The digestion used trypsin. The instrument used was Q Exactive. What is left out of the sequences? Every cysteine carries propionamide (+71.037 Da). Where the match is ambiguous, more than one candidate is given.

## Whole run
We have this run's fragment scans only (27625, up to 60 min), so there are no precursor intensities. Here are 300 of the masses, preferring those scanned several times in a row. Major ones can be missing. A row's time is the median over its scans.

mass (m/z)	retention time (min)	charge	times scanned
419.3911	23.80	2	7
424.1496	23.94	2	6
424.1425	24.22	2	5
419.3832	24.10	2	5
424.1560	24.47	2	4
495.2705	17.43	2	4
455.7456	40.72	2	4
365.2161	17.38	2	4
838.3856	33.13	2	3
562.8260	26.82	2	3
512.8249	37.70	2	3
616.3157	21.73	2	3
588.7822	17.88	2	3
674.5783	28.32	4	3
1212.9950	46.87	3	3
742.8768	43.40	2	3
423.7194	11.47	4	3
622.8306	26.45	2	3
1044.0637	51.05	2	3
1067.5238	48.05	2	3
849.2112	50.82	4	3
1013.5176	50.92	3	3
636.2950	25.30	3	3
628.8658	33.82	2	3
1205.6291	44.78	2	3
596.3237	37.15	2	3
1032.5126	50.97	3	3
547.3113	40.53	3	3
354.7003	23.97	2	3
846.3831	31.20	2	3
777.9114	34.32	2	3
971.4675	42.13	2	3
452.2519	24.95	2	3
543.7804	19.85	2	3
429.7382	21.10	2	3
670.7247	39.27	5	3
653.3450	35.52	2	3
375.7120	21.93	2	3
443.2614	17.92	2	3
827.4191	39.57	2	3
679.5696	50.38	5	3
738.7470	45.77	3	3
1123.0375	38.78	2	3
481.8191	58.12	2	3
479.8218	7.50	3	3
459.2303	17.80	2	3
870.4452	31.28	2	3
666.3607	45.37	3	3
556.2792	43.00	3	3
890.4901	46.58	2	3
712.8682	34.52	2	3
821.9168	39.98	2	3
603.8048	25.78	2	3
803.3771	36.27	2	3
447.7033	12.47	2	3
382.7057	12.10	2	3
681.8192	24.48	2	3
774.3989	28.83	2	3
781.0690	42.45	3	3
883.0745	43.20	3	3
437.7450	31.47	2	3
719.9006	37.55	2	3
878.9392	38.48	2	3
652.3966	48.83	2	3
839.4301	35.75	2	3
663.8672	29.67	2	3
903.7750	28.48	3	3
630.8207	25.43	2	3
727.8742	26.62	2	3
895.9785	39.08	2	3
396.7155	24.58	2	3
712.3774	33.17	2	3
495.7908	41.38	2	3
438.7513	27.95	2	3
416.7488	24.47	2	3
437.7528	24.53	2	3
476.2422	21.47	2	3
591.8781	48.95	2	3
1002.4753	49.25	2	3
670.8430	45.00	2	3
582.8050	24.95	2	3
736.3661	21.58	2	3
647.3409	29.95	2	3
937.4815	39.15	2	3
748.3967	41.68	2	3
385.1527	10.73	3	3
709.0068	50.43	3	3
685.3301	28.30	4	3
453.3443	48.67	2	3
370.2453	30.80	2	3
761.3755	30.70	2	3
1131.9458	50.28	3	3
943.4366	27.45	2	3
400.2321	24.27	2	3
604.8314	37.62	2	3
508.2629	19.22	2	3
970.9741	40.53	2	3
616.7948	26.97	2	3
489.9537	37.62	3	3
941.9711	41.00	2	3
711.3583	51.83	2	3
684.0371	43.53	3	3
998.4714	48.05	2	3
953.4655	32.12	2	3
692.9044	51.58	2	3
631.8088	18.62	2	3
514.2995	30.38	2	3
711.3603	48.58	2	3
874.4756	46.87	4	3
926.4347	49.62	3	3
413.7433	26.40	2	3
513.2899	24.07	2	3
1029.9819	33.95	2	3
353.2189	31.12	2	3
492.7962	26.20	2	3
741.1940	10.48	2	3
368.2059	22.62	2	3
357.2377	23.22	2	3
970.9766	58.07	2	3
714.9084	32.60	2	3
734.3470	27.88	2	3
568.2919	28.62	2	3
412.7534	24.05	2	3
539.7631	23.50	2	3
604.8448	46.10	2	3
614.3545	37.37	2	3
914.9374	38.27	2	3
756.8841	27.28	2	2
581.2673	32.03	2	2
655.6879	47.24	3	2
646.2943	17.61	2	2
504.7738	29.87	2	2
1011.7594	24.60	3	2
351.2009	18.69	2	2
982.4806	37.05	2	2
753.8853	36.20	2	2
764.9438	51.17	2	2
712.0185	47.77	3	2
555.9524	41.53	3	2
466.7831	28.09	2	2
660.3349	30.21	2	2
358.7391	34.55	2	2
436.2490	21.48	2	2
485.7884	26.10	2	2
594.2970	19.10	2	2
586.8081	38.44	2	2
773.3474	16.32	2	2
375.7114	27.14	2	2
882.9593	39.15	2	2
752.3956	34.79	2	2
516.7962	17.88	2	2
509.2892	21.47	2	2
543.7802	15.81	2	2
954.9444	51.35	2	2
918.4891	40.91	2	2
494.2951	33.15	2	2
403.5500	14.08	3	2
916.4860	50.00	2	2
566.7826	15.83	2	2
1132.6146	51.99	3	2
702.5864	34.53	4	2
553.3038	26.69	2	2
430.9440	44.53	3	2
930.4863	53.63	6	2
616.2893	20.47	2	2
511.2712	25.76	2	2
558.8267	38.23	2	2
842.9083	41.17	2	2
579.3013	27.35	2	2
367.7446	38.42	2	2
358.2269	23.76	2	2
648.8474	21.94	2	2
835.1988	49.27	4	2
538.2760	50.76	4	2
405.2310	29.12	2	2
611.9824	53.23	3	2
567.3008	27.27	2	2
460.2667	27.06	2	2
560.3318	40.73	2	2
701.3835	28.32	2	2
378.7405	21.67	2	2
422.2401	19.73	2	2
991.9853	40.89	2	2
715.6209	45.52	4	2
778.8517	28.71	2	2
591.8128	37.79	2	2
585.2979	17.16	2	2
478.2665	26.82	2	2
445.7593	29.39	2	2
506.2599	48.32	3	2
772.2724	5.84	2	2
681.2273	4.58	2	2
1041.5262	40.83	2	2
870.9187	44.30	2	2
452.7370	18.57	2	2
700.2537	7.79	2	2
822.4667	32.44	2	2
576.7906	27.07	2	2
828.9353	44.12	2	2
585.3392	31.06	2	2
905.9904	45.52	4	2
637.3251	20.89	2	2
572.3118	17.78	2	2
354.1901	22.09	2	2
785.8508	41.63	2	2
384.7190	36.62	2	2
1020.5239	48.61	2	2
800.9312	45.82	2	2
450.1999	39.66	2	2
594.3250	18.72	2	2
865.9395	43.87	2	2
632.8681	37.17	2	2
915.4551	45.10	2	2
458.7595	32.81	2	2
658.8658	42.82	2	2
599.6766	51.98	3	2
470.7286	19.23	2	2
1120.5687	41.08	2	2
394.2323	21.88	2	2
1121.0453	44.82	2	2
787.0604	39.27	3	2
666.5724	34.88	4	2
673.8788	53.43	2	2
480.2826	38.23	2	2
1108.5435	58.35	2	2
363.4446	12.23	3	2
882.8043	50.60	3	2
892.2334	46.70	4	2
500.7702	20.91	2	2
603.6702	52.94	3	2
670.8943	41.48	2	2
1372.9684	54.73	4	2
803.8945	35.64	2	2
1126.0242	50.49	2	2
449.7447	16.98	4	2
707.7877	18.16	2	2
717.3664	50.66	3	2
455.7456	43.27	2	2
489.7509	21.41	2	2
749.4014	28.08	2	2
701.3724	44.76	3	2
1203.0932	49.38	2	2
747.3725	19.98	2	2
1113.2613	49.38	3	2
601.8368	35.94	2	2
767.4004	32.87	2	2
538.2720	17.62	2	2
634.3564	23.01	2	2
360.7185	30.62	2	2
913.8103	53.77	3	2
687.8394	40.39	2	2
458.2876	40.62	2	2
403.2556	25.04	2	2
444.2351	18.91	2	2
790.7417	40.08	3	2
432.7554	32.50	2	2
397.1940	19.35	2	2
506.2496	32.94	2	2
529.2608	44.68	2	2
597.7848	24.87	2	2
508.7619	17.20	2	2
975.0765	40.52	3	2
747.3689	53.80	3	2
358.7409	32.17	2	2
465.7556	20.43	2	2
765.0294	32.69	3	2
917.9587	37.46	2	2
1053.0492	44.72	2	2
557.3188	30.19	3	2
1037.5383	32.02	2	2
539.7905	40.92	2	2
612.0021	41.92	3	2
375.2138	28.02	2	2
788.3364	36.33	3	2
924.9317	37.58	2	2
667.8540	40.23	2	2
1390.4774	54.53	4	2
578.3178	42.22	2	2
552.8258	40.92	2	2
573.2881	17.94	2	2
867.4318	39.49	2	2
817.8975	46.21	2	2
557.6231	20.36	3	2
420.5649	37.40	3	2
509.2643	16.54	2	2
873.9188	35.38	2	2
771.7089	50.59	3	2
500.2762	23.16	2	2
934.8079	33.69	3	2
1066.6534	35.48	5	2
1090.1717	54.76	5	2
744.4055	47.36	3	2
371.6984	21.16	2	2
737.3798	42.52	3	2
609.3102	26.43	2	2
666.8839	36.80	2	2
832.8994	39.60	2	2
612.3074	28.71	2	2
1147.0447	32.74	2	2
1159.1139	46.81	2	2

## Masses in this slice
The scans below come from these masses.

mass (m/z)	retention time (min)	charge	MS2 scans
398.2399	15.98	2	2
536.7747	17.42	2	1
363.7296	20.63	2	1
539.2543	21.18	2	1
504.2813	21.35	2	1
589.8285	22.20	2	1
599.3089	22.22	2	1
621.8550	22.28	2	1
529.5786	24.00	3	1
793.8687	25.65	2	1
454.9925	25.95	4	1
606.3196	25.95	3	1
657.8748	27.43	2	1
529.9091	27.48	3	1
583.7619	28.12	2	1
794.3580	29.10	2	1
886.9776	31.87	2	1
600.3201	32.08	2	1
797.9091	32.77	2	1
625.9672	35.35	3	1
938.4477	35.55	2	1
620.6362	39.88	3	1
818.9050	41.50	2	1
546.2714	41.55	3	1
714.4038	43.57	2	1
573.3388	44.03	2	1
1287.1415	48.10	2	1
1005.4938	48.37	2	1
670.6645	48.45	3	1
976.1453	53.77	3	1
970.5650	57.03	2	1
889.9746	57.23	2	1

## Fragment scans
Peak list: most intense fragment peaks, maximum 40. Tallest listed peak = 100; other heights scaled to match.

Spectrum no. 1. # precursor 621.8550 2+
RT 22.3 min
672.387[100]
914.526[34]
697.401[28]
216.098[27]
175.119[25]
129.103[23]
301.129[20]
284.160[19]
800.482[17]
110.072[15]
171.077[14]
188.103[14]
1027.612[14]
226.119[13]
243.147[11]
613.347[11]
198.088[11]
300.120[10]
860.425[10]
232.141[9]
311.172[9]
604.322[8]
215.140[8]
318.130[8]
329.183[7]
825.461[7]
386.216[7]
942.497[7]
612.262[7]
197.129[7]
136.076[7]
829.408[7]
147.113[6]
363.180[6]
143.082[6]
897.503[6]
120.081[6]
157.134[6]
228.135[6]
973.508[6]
Annotation:
y1 175.119
a2 188.103
int PV 197.129
b2-18 198.088
int TL 215.140
b2 216.098
int LN 228.135
y2 232.141
int NK 243.147
b3-18 311.172
b3 329.183
y3 363.180
precursor-17^2 613.347
y6 672.387
y7 800.482
y8-17 897.503
y8 914.526
y9 1027.612
Suggested sequence: NTLNKPVIMGR - 99%

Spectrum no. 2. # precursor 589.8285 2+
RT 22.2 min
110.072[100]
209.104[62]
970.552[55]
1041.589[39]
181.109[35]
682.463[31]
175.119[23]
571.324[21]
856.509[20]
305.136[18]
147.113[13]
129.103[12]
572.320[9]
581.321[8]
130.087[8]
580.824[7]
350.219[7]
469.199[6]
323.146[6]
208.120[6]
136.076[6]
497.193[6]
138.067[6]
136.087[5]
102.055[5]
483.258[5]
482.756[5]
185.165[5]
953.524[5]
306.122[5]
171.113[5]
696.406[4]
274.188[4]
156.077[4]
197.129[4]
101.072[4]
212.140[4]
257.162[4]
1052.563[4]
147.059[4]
Annotation:
immonium H 110.072
y1 175.119
a2 181.109
int PV 197.129
b2 209.104
y2-17 257.162
y2 274.188
b3-18 305.136
b3-17 306.122
b3 323.146
a4 469.199
b4 497.193
precursor-18^2 580.824
precursor-18^2 iso1 581.321
y6 682.463
y7 856.509
y8-17 953.524
y8 970.552
y9 1041.589
Suggested sequence: HANCPVLVVR - 99%

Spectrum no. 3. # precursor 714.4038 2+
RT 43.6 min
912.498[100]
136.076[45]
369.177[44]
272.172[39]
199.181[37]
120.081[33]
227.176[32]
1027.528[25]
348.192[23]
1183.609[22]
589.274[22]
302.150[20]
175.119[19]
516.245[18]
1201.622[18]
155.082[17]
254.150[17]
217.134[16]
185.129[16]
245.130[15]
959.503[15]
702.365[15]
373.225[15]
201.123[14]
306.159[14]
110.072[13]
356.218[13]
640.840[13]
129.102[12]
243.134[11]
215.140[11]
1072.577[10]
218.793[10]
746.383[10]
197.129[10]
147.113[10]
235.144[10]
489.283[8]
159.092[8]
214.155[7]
Annotation:
y1-18 129.102
y1 147.113
immonium W 159.092
a2 199.181
b2 227.176
b3 356.218
y4 489.283
y6 746.383
y8 959.503
y9 1072.577
y10-18 1183.609
y10 1201.622
Suggested sequence: ILEINVEQGWVK - 90%
Likely co-fragmented peptide: FPGVDPILGPEMR/2 at m/z 714.37, with y1 175.119, b2 245.130, b3 302.150, y2 306.159, b5 516.245, y5 589.274, y6 702.365, y8 912.498, y9 1027.528

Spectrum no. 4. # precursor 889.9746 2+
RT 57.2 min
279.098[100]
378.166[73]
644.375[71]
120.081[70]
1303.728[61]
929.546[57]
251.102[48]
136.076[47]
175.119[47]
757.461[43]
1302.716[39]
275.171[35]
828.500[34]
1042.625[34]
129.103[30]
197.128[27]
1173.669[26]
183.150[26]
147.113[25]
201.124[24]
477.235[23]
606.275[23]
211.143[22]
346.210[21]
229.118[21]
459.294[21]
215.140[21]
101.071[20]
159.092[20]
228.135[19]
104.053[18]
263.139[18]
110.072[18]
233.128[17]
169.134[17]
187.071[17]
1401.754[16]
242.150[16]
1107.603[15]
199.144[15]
Annotation:
immonium Q 101.071
immonium M 104.053
y1-18 129.103
immonium Y 136.076
y1 147.113
int LT-18 197.128
int VV 199.144
y2-17 201.124
int LT 215.140
int VE 229.118
int QL 242.150
a2 251.102
int YV 263.139
y3 275.171
b2 279.098
y4 346.210
b3 378.166
y5 459.294
b4 477.235
b5 606.275
y7 644.375
y8 757.461
y9 828.500
y10 929.546
y11 1042.625
y12 1173.669
y13 1302.716
y13 iso1 1303.728
Suggested sequence: DYVVEMLTALGQLAGAK - 99%

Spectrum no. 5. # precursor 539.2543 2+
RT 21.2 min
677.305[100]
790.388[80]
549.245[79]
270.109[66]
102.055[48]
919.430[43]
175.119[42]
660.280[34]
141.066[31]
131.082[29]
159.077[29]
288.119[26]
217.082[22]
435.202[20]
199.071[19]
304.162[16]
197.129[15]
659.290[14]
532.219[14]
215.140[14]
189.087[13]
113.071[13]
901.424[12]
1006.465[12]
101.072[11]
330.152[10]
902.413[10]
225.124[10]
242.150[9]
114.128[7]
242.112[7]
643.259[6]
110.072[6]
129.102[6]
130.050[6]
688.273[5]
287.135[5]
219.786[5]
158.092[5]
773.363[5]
Annotation:
immonium Q 101.072
immonium E 102.055
a2 131.082
b2-18 141.066
y1-17 158.092
b2 159.077
y1 175.119
int SE-28 189.087
int SE-18 199.071
int SE 217.082
int LQ 242.150
b3-18 270.109
y2-17 287.135
b3 288.119
y2 304.162
y5-18^2 330.152
y3 435.202
y4-17 532.219
y4 549.245
y5-18 659.290
y5-17 660.280
y5 677.305
y6-17 773.363
y6 790.388
y7-18 901.424
y7-17 902.413
y7 919.430
y8 1006.465
Suggested sequence: ASELQNMER - 99%

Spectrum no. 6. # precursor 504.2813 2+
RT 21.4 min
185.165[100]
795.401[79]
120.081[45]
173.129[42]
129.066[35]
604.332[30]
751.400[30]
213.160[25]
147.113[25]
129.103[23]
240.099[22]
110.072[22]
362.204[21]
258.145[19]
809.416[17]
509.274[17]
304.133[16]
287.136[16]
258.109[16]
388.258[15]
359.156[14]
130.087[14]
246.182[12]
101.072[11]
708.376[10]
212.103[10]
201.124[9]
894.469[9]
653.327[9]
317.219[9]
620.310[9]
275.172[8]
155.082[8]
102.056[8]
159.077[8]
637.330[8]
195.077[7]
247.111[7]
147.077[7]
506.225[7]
Annotation:
immonium Q 101.072
immonium F 120.081
y1-18 129.103
y1-17 130.087
y1 147.113
int SA 159.077
a2 185.165
b2 213.160
y2-17 258.145
y2 275.172
int SAQ 287.136
y3 362.204
y4 509.274
y5-17 620.310
y5 637.330
y6 708.376
y7 795.401
y8 894.469
Suggested sequence: LVSAQFSQK - 99%

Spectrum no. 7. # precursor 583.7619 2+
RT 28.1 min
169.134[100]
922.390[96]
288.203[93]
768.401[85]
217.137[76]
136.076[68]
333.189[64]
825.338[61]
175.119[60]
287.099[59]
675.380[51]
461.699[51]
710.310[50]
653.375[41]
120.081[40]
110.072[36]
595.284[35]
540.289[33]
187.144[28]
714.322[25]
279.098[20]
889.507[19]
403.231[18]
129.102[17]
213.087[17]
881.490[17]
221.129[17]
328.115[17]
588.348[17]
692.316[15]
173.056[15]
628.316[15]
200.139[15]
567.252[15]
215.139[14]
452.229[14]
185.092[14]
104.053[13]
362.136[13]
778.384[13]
Annotation:
immonium M 104.053
immonium F 120.081
y1 175.119
a2 217.137
int PDD 328.115
y3 333.189
y8^2 461.699
y5 595.284
y6 710.310
y7 825.338
y8 922.390
Suggested sequence: IMPDDFDGTR - 99%

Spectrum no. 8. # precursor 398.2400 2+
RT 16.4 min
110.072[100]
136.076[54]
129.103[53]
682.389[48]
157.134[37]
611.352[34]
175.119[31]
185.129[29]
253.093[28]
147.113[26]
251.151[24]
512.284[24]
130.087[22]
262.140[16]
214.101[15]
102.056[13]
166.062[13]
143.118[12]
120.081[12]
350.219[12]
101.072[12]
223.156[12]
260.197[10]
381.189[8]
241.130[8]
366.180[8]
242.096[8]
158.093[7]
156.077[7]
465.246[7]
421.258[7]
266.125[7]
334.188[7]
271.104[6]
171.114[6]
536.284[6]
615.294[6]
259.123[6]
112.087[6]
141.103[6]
Annotation:
immonium H 110.072
y1-18 129.103
y1-17 130.087
int AV-28 143.118
y1 147.113
a2 157.134
int AV 171.114
b2 185.129
int IH-28 223.156
int IH 251.151
int HD 253.093
y2 262.140
int VIH 350.219
int IHD 366.180
y3-18 381.189
int AVIH 421.258
int VIHD 465.246
y4 512.284
y5 611.352
y6 682.389
Suggested sequence: IAVIHDK - 90%

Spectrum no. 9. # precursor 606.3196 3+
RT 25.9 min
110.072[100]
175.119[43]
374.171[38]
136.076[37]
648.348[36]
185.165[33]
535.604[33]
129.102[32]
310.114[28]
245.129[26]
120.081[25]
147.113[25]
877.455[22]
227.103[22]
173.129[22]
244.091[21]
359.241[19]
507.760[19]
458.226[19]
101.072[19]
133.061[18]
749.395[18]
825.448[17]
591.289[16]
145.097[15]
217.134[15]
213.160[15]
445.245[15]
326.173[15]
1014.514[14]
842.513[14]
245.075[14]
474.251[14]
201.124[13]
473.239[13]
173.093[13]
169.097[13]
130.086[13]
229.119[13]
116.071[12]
Annotation:
immonium Q 101.072
immonium H 110.072
immonium F 120.081
y1 175.119
a2 185.165
b2 213.160
int HGD 310.114
y3 359.241
y8^2 507.760
y14^3 535.604
y11^2 648.348
y6 749.395
y7 877.455
y8 1014.514
Suggested sequence: IVHGDPALHQQFDAIR - 90%

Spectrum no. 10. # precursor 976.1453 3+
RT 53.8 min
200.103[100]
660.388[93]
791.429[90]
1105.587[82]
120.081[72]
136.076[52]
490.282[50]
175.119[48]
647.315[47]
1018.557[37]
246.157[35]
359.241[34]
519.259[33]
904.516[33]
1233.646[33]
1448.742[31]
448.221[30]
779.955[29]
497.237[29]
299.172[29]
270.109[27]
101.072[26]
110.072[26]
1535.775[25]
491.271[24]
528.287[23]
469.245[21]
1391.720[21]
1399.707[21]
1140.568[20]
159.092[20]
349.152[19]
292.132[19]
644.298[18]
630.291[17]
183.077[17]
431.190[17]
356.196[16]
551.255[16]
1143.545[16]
Annotation:
immonium Q 101.072
immonium F 120.081
immonium Y 136.076
y1 175.119
b2-17 183.077
b2 200.103
y2 246.157
int PGD 270.109
int YQ 292.132
b3 299.172
int GYQ 349.152
b4 356.196
y3 359.241
int TQSN 431.190
int QVGY 448.221
y4 490.282
int PGDAGV 497.237
b5 519.259
b6-17 630.291
b6 647.315
y6 660.388
y7 791.429
y8 904.516
y9 1018.557
y10 1105.587
y23^2 1140.568
b12 1143.545
y11 1233.646
y13 1391.720
y14 1448.742
y15 1535.775
Suggested sequence: AQVGYQPGDAGVFTSGGTQSNLMGLMLAR - 99%

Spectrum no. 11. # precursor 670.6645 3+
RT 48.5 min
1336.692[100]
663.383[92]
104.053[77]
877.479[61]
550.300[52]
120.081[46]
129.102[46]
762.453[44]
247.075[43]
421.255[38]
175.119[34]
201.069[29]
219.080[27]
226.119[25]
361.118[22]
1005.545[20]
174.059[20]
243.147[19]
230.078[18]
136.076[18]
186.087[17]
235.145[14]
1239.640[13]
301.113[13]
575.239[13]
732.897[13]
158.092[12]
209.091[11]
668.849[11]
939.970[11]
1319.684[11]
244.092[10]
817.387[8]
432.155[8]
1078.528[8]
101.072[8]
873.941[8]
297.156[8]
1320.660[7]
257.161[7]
Annotation:
immonium Q 101.072
immonium M 104.053
immonium F 120.081
y1-17 158.092
y1 175.119
int NA 186.087
a2 219.080
int DN 230.078
int NK 243.147
int QD 244.092
b2 247.075
y2-17 257.161
int DNA 301.113
b3 361.118
y3 421.255
b4 432.155
y4 550.300
y5 663.383
y11^2 668.849
y12^2 732.897
y6 762.453
y15-17^2 873.941
y7 877.479
y16^2 939.970
y8 1005.545
y10 1239.640
y11 1336.692
Suggested sequence: MDNANKPSFQDVLEFVR - 99%

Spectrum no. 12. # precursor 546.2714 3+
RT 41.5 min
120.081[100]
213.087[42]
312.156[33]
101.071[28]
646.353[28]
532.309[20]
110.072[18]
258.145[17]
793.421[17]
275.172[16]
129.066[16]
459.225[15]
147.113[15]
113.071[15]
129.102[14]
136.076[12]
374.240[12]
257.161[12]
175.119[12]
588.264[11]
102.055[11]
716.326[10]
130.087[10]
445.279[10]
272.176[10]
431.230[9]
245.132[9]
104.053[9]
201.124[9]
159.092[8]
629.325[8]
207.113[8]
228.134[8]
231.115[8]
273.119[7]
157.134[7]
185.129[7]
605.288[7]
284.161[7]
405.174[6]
Annotation:
a2 101.071
immonium E 102.055
immonium F 120.081
b2 129.066
y1-18 129.102
y1-17 130.087
y1 147.113
int PD 213.087
int VQ 228.134
y2-18 257.161
y2-17 258.145
int NSA 273.119
y2 275.172
int PDV 312.156
y3 374.240
int FEQ 405.174
y4 445.279
int PDVF 459.225
y5 532.309
int PDVFE 588.264
y6-17 629.325
y6 646.353
b7 716.326
y7 793.421
Suggested sequence: GAPDVFEQFNSAVQK - 99%

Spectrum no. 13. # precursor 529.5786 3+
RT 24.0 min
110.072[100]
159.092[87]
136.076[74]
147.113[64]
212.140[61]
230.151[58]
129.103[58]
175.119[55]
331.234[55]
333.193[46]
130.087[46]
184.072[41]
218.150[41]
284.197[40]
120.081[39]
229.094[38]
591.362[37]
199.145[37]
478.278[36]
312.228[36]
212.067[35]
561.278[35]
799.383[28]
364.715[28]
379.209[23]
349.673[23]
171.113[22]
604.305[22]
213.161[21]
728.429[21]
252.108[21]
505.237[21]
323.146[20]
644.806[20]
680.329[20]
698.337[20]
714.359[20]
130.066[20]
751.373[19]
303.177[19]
Annotation:
immonium H 110.072
immonium F 120.081
y1-18 129.103
y1-17 130.087
y1 147.113
immonium W 159.092
b2-17 212.067
b2 229.094
int GGH 252.108
int HAN 323.146
y2 333.193
y5 714.359
Suggested sequence: NNAGGHANHSFFWK - 90%

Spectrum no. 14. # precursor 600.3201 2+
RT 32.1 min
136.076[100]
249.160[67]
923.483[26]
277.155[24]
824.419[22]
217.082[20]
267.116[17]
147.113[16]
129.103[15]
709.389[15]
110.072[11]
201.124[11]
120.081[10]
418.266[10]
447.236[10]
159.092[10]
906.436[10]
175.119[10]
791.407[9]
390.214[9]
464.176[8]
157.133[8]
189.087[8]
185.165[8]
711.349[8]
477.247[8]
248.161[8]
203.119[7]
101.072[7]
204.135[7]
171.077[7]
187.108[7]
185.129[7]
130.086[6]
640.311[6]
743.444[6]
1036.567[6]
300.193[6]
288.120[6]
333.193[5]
Annotation:
immonium Q 101.072
y1-18 129.103
y1-17 130.086
immonium Y 136.076
y1 147.113
y2 248.161
a2 249.160
b2 277.155
y4 418.266
int DYQG 464.176
y6 709.389
y7 824.419
y8 923.483
y9 1036.567
Suggested sequence: YLVDYQGITK - 99%
Likely co-fragmented peptide: M[Oxidation]FDGSSIGGWK/2 at m/z 600.77, with y2 333.193, y3 390.214, y4 447.236, y8 791.407, y9 906.436

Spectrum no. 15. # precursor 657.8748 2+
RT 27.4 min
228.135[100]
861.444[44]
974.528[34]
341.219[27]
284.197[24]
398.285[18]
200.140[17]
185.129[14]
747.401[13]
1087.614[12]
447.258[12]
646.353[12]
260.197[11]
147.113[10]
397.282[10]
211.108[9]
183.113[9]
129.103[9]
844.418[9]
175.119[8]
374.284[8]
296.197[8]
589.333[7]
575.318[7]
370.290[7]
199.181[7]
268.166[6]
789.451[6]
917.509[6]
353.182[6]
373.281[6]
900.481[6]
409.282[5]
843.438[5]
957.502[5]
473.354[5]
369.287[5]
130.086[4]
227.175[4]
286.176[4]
Annotation:
y1-18 129.103
y1-17 130.086
y1 147.113
int II-28 199.181
a2 200.140
b2-17 211.108
int II 227.175
b2 228.135
y3-17 286.176
b3 341.219
y5 447.258
y6 575.318
y7 646.353
y8 747.401
y9-18 843.438
y9-17 844.418
y9 861.444
y10-17 957.502
y10 974.528
y11 1087.614
Suggested sequence: INIINTAQGSGVK - 99%

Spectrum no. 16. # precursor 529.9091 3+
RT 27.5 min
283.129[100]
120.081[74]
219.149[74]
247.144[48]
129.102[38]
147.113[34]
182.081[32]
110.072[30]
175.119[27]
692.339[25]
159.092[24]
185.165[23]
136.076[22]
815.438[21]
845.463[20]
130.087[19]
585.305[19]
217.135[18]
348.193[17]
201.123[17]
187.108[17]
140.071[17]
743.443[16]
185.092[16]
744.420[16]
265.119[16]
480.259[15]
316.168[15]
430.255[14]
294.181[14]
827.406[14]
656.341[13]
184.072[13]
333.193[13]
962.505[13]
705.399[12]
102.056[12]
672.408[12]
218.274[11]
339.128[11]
Annotation:
immonium H 110.072
immonium F 120.081
y1-18 129.102
y1-17 130.087
y1 147.113
immonium W 159.092
y2-17 316.168
y2 333.193
y3 480.259
Suggested sequence: NN[Deamidated]AGGHANHSFFWK - 30% or N[Deamidated]NAGGHANHSFFWK - 20% or NNAGGHAN[Deamidated]HSFFWK - 5% or another sequence or form - 45%

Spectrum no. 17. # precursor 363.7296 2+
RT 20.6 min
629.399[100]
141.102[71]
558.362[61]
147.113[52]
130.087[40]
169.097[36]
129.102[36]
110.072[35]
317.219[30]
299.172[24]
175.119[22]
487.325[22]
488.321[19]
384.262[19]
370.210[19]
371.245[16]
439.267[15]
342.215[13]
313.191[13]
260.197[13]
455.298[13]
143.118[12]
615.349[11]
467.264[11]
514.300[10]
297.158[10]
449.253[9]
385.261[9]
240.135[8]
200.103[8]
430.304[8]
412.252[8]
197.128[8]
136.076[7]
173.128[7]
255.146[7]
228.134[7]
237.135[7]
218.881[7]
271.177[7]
Annotation:
y1-18 129.102
y1-17 130.087
a2 141.102
y1 147.113
b2 169.097
int AAG 200.103
int GLG 228.134
b3 240.135
y2 260.197
b4 297.158
int AGLG 299.172
y3 317.219
y4 430.304
a6 439.267
b6-18 449.253
b6 467.264
y5 487.325
y6 558.362
y7 629.399
Suggested sequence: PAAGLGIK - 65% or PAAGIGIK - 35%

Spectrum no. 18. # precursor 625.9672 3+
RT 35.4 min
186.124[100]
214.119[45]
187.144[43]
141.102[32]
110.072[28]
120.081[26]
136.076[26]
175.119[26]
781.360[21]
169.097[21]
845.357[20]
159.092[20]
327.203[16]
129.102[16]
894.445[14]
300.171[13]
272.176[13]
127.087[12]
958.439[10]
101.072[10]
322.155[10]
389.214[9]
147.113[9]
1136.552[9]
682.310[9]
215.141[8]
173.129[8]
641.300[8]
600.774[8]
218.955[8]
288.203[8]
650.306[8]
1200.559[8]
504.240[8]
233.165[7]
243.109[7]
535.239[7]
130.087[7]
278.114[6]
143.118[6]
Annotation:
immonium Q 101.072
immonium H 110.072
immonium Y 136.076
immonium W 159.092
y1 175.119
a2 186.124
b2 214.119
int NQ 243.109
int LW-28 272.176
int YN 278.114
int LW 300.171
b3 327.203
y3 389.214
y4 504.240
y9-17^2 535.239
y10^2 600.774
y5 641.300
y11-64^2 650.306
y11^2 682.310
y7-64 781.360
y7 845.357
y8-64 894.445
y8 958.439
y10-64 1136.552
Suggested sequence: NVLWYNQLGM[Oxidation]HDVDR - 99%

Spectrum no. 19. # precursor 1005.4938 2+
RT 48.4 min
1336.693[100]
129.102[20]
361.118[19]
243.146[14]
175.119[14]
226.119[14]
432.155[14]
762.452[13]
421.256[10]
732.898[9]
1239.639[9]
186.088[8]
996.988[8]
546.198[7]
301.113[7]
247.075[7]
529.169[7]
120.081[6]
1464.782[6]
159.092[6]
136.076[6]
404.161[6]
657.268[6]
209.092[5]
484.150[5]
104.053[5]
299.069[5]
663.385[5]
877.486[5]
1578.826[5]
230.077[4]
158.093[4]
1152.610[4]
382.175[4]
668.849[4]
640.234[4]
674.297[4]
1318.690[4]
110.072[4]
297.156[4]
The same neutral mass as scan 11, in a different charge state and at about the same time. Recurring here: scan 11's y3, y5, y6, y7, y10, y11, y11^2 and y12^2.
Annotation:
immonium M 104.053
immonium F 120.081
y1-17 158.093
y1 175.119
int NA 186.088
int DN 230.077
int NK 243.146
b2 247.075
int DNA 301.113
b3 361.118
a4 404.161
y3 421.256
b4 432.155
b5-17 529.169
b5 546.198
b6-17 657.268
y5 663.385
y11^2 668.849
b6 674.297
y12^2 732.898
y6 762.452
y7 877.486
precursor-17^2 996.988
y9 1152.610
y10 1239.639
y11-18 1318.690
y11 1336.693
y12 1464.782
y13 1578.826
Suggested sequence: MDNANKPSFQDVLEFVR - 99%

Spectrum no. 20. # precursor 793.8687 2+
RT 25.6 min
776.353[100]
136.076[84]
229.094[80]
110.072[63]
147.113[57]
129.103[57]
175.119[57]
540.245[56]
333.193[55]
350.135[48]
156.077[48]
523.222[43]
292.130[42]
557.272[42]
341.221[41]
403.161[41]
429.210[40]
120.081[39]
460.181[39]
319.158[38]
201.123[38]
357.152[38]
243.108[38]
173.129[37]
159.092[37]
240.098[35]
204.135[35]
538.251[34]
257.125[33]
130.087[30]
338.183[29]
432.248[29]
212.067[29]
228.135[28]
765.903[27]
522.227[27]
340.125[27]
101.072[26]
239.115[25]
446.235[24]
Same neutral mass as scan 13, at another charge, but 2 min later. Recurring here: scan 13's b2, y1 and y2.
Annotation:
immonium H 110.072
immonium F 120.081
y1-18 129.103
y1-17 130.087
y1 147.113
immonium W 159.092
b2-17 212.067
b2 229.094
int NAG 243.108
y2 333.193
b4-17 340.125
b4 357.152
Suggested sequence: NNAGGHANHSFFWK - 90%

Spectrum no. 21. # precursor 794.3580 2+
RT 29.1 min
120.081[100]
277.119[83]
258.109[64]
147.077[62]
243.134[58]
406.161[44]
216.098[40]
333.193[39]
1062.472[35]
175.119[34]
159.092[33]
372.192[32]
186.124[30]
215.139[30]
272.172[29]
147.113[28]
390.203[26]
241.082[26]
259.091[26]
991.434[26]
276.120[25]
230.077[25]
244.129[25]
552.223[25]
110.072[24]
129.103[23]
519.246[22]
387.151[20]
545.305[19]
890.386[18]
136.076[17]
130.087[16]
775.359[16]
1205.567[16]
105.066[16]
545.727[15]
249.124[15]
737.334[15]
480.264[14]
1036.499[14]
Compared with scan 20, the neutral mass is about 0.98 Da heavier. Recurring here: scan 20's y1 and y2. Moved by the same mass: that scan's b2 to 230.077.
Annotation:
immonium H 110.072
immonium F 120.081
y1-18 129.103
y1-17 130.087
y1 147.113
immonium W 159.092
b2 230.077
y2 333.193
y3 480.264
b11-18^2 545.727
b6 552.223
y13^2 737.334
y8 1036.499
Suggested sequence: NN[Deamidated]AGGHANHSFFWK - 60% or N[Deamidated]NAGGHANHSFFWK - 10% or another sequence or form - 30%

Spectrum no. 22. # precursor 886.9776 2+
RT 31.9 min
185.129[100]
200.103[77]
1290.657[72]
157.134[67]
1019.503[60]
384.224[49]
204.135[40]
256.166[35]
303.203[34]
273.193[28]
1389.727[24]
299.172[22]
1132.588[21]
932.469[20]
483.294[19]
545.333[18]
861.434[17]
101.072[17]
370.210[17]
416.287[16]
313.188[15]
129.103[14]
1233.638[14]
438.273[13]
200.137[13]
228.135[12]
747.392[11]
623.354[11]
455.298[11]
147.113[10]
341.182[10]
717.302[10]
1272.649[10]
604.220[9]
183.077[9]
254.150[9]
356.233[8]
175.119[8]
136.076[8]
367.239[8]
Annotation:
immonium Q 101.072
y1-18 129.103
y1 147.113
a2 157.134
b2 185.129
int AQ 200.103
y2 204.135
int QV 228.135
b3 256.166
int AQV 299.172
y3 303.203
int IAQ 313.188
b4 384.224
y4 416.287
a5 455.298
b5 483.294
y5 545.333
b7-18 623.354
y7 747.392
y8 861.434
y9 932.469
y10 1019.503
y11 1132.588
y12 1233.638
y13-18 1272.649
y13 1290.657
y14 1389.727
Suggested sequence: AIAQVGTISANSDELVGK - 75% or another sequence or form - 25%

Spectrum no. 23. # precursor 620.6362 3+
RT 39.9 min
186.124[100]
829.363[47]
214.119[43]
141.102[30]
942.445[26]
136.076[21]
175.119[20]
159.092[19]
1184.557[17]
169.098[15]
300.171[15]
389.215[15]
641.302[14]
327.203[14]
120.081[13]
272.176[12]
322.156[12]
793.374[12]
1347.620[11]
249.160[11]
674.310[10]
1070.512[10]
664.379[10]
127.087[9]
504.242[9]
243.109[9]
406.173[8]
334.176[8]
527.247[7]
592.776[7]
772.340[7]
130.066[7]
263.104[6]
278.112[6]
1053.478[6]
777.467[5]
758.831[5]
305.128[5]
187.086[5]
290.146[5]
Relative to scan 18, the neutral mass is about 15.99 Da lighter. The peaks in common include that scan's b2, b3, y1, y3, y4 and y5. Shifted by that mass, divided by the ion's charge: scan 18's y7 to 829.363, y8 to 942.445, y10^2 to 592.776, y11^2 to 674.310.
Annotation:
immonium Y 136.076
immonium W 159.092
y1 175.119
a2 186.124
b2 214.119
int NQ 243.109
int LW-28 272.176
int YN 278.112
y2 290.146
int LW 300.171
b3 327.203
y3 389.215
int YNQ 406.173
y4 504.242
y9-17^2 527.247
y10^2 592.776
y5 641.302
y11^2 674.310
y12-17^2 758.831
y6 772.340
y7 829.363
y8 942.445
y9-17 1053.478
y9 1070.512
y10 1184.557
y11 1347.620
Suggested sequence: NVLWYNQLGMHDVDR - 99%

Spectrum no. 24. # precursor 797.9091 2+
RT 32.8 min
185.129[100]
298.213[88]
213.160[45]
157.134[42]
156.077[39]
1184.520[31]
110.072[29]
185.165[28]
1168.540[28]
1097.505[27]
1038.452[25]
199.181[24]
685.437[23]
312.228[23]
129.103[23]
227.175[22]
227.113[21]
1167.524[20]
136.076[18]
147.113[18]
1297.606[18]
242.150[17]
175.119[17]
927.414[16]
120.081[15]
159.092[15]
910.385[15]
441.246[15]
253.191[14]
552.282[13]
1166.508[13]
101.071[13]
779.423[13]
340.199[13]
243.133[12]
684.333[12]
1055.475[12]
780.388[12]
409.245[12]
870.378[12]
Annotation:
immonium Q 101.071
immonium H 110.072
y1 156.077
a2 157.134
b2 185.129
int LL-28 199.181
y2 227.113
int LL 227.175
int LE 243.133
b3 298.213
y3 340.199
y4 441.246
y5-17 552.282
y6 684.333
b7-17 779.423
y8-17 910.385
y8 927.414
y9-17 1038.452
y9 1055.475
y10-18 1166.508
y10 1184.520
y11 1297.606
Suggested sequence: ALLLEQQDDQTLAH - 99%

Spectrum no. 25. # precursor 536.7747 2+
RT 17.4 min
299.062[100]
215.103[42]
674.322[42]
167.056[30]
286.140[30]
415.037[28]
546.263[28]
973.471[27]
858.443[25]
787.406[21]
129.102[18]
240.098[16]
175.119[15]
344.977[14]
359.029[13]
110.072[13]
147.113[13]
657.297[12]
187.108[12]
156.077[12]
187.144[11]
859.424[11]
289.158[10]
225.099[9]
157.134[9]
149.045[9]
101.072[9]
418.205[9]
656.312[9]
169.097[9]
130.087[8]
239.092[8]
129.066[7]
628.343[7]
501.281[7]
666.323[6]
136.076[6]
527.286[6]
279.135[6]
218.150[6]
Annotation:
immonium Q 101.072
y1 175.119
a2 187.108
b2 215.103
b3 286.140
y3 418.205
b5 527.286
y4 546.263
y5-18 656.312
y5-17 657.297
y5 674.322
y6 787.406
y7 858.443
y8 973.471
Suggested sequence: VDALQQENR - 99%

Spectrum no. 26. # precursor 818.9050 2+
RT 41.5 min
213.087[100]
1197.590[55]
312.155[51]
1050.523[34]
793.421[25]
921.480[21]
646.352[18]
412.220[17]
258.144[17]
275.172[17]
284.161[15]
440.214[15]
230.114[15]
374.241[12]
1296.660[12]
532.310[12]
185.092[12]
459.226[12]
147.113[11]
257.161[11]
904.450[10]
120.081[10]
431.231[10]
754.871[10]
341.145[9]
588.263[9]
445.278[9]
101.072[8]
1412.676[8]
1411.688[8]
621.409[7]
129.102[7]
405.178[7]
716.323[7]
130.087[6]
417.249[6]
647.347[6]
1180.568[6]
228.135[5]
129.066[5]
The same neutral mass as scan 12, in a different charge state and at about the same time. Recurring here: that scan's b7, y1, y2, y3, y4, y5, y6 and y7.
Annotation:
a2 101.072
immonium F 120.081
b2 129.066
y1-18 129.102
y1-17 130.087
y1 147.113
int PD-28 185.092
int PD 213.087
int VQ 228.135
y2-18 257.161
y2-17 258.144
y2 275.172
int PDV 312.155
b4 341.145
y3 374.241
int FEQ 405.178
a5 412.220
b5 440.214
y4 445.278
int PDVF 459.226
y5 532.310
int PDVFE 588.263
y6 646.352
b7 716.323
y13^2 754.871
y7 793.421
y8-17 904.450
y8 921.480
y9 1050.523
y10-17 1180.568
y10 1197.590
y11 1296.660
y12 1411.688
Suggested sequence: GAPDVFEQFNSAVQK - 99%

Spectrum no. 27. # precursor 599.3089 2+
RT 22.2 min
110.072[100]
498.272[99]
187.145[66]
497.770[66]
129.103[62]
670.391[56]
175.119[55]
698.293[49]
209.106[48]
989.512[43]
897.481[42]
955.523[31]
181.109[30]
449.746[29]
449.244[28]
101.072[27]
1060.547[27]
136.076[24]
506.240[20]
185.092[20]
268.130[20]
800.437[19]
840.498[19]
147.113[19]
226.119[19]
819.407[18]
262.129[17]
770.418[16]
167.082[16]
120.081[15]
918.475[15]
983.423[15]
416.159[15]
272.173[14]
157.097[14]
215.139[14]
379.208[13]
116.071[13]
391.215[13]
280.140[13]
Annotation:
immonium H 110.072
y1 175.119
a2 181.109
b2 209.106
b3-18 262.129
b3 280.140
b4 379.208
y4 506.240
y7 819.407
y8 918.475
y9 989.512
y10 1060.547
Suggested sequence: HAAVVVDMAER - 99%

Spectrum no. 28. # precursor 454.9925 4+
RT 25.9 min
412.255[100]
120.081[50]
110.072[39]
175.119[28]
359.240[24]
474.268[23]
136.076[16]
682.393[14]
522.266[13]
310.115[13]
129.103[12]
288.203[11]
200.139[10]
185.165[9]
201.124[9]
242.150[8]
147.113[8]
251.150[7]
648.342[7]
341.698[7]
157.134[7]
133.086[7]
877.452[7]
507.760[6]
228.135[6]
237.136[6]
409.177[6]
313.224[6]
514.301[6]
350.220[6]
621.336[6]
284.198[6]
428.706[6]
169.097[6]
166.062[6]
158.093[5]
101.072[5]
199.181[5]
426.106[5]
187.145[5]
The same neutral mass as scan 9, in a different charge state and at about the same time. The peaks in common include that scan's y1, y3, y7, y8^2 and y11^2.
Annotation:
immonium Q 101.072
immonium H 110.072
immonium F 120.081
y1-17 158.093
int PA 169.097
y1 175.119
a2 185.165
int VH 237.136
int LH 251.150
y2 288.203
int HGD 310.115
b3 350.220
y3 359.240
y4 474.268
y8^2 507.760
b5 522.266
y5 621.336
y11^2 648.342
y7 877.452
Suggested sequence: IVHGDPALHQQFDAIR - 99%

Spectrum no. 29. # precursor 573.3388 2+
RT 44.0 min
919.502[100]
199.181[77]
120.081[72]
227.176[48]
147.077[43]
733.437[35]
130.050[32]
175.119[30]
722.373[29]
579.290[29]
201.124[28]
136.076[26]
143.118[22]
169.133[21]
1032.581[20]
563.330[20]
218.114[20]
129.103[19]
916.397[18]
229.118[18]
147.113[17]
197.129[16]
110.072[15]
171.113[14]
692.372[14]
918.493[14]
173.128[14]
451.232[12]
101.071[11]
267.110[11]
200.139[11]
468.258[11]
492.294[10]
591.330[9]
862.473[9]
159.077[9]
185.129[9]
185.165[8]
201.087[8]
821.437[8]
Annotation:
immonium F 120.081
int LG-28 143.118
int LG 171.113
y1 175.119
int IA 185.129
a2 199.181
b2 227.176
y4 492.294
y5 563.330
y7 733.437
y8 862.473
y9 919.502
y10 1032.581
Suggested sequence: ILGEGIAFGLR - 99%
Likely co-fragmented peptide: DIPVMMLTAR/2 at m/z 573.80, with b2 229.118, y5 591.330, y6 722.373, y7 821.437, y8 918.493

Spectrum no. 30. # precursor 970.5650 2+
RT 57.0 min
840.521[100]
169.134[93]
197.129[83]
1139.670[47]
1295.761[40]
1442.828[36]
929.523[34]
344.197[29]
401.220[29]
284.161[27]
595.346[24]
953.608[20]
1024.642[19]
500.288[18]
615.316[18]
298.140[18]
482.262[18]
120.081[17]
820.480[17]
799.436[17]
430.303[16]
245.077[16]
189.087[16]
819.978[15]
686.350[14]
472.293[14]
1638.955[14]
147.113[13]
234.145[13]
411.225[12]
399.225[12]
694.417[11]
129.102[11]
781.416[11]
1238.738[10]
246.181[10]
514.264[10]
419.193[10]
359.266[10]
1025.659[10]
Annotation:
immonium F 120.081
y1-18 129.102
y1 147.113
int PV-28 169.134
b2 189.087
int PV 197.129
y2 246.181
b3-18 284.161
int PEA 298.140
int PVF 344.197
y3 359.266
b4 399.225
int PVFG 401.220
int ALPE 411.225
int FGVD 419.193
y4 430.303
int PEALA 482.262
int PVFGV 500.288
int PEALAL 595.346
int PVFGVD 615.316
y16^2 819.978
y16^2 iso1 820.480
y8 840.521
y9 953.608
y10 1024.642
y11 1139.670
y12 1238.738
y13 1295.761
y14 1442.828
y16 1638.955
Suggested sequence: TSIPVFGVDALPEALALVK - 99%

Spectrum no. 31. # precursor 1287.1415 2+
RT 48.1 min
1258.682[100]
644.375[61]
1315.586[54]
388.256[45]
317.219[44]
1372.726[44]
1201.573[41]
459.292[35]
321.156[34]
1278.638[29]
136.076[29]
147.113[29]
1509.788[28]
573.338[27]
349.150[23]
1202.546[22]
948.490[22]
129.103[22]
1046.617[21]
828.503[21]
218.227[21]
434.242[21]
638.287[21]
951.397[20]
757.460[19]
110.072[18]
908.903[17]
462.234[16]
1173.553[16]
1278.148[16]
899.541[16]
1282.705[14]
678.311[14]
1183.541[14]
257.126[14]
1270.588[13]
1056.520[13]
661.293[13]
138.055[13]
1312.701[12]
Annotation:
immonium H 110.072
y1-18 129.103
immonium Y 136.076
y1 147.113
int ANA 257.126
y3 317.219
a4 321.156
b4 349.150
y4 388.256
a5 434.242
y5 459.292
b5 462.234
y6 573.338
y7 644.375
b7 678.311
y8 757.460
y9 828.503
y10 899.541
b18^2 908.903
y19^2 948.490
b10 951.397
y11 1046.617
y21^2 1056.520
b12-18 1183.541
y13 1258.682
precursor-18^2 1278.148
precursor-17^2 1278.638
b13 1315.586
y14 1372.726
y15 1509.788
Suggested sequence: AGGYLTDGTDLHNPDFAAIANAAGIK - 99%

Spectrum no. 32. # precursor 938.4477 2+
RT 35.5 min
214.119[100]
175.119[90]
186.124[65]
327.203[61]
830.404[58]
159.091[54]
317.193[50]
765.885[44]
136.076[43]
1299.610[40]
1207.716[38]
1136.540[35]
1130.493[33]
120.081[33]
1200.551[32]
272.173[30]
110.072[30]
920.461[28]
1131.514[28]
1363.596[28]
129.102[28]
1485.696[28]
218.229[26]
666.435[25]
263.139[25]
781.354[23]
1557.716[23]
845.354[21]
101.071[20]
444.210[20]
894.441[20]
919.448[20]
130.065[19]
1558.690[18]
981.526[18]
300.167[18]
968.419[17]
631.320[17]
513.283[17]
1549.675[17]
Same neutral mass as scan 18, at another charge and at about the same time. Recurring here: that scan's b2, b3, y1 and y7.
Annotation:
immonium Q 101.071
immonium H 110.072
immonium Y 136.076
immonium W 159.091
y1 175.119
a2 186.124
b2 214.119
b3 327.203
b4 513.283
y7-64 781.354
y7 845.354
y8-64 894.441
y10-64 1136.540
y10 1200.551
y11-64 1299.610
y11 1363.596
y12-64 1485.696
y12 1549.675
Suggested sequence: NVLWYNQLGM[Oxidation]HDVDR - 90%

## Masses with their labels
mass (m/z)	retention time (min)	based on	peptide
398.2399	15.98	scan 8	IAVIHDK
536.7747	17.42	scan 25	VDALQQENR
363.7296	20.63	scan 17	PAAGLGIK (I or L uncertain)
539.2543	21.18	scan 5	ASELQNMER
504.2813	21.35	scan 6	LVSAQFSQK
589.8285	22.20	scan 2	HANCPVLVVR
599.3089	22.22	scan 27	HAAVVVDMAER
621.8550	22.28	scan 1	NTLNKPVIMGR
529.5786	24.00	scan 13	NNAGGHANHSFFWK
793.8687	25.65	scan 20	NNAGGHANHSFFWK
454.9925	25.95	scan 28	IVHGDPALHQQFDAIR
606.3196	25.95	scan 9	IVHGDPALHQQFDAIR
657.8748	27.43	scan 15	INIINTAQGSGVK
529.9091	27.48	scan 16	NN[Deamidated]AGGHANHSFFWK (only a guess)
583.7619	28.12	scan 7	IMPDDFDGTR
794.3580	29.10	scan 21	NN[Deamidated]AGGHANHSFFWK (uncertain)
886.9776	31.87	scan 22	AIAQVGTISANSDELVGK (uncertain)
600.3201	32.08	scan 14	YLVDYQGITK
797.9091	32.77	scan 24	ALLLEQQDDQTLAH
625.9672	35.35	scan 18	NVLWYNQLGM[Oxidation]HDVDR
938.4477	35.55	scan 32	NVLWYNQLGM[Oxidation]HDVDR
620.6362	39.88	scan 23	NVLWYNQLGMHDVDR
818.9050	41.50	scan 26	GAPDVFEQFNSAVQK
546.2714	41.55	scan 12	GAPDVFEQFNSAVQK
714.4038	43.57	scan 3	ILEINVEQGWVK
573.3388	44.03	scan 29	ILGEGIAFGLR
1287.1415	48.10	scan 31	AGGYLTDGTDLHNPDFAAIANAAGIK
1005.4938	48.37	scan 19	MDNANKPSFQDVLEFVR
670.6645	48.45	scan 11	MDNANKPSFQDVLEFVR
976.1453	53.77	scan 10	AQVGYQPGDAGVFTSGGTQSNLMGLMLAR
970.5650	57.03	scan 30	TSIPVFGVDALPEALALVK
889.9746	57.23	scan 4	DYVVEMLTALGQLAGAK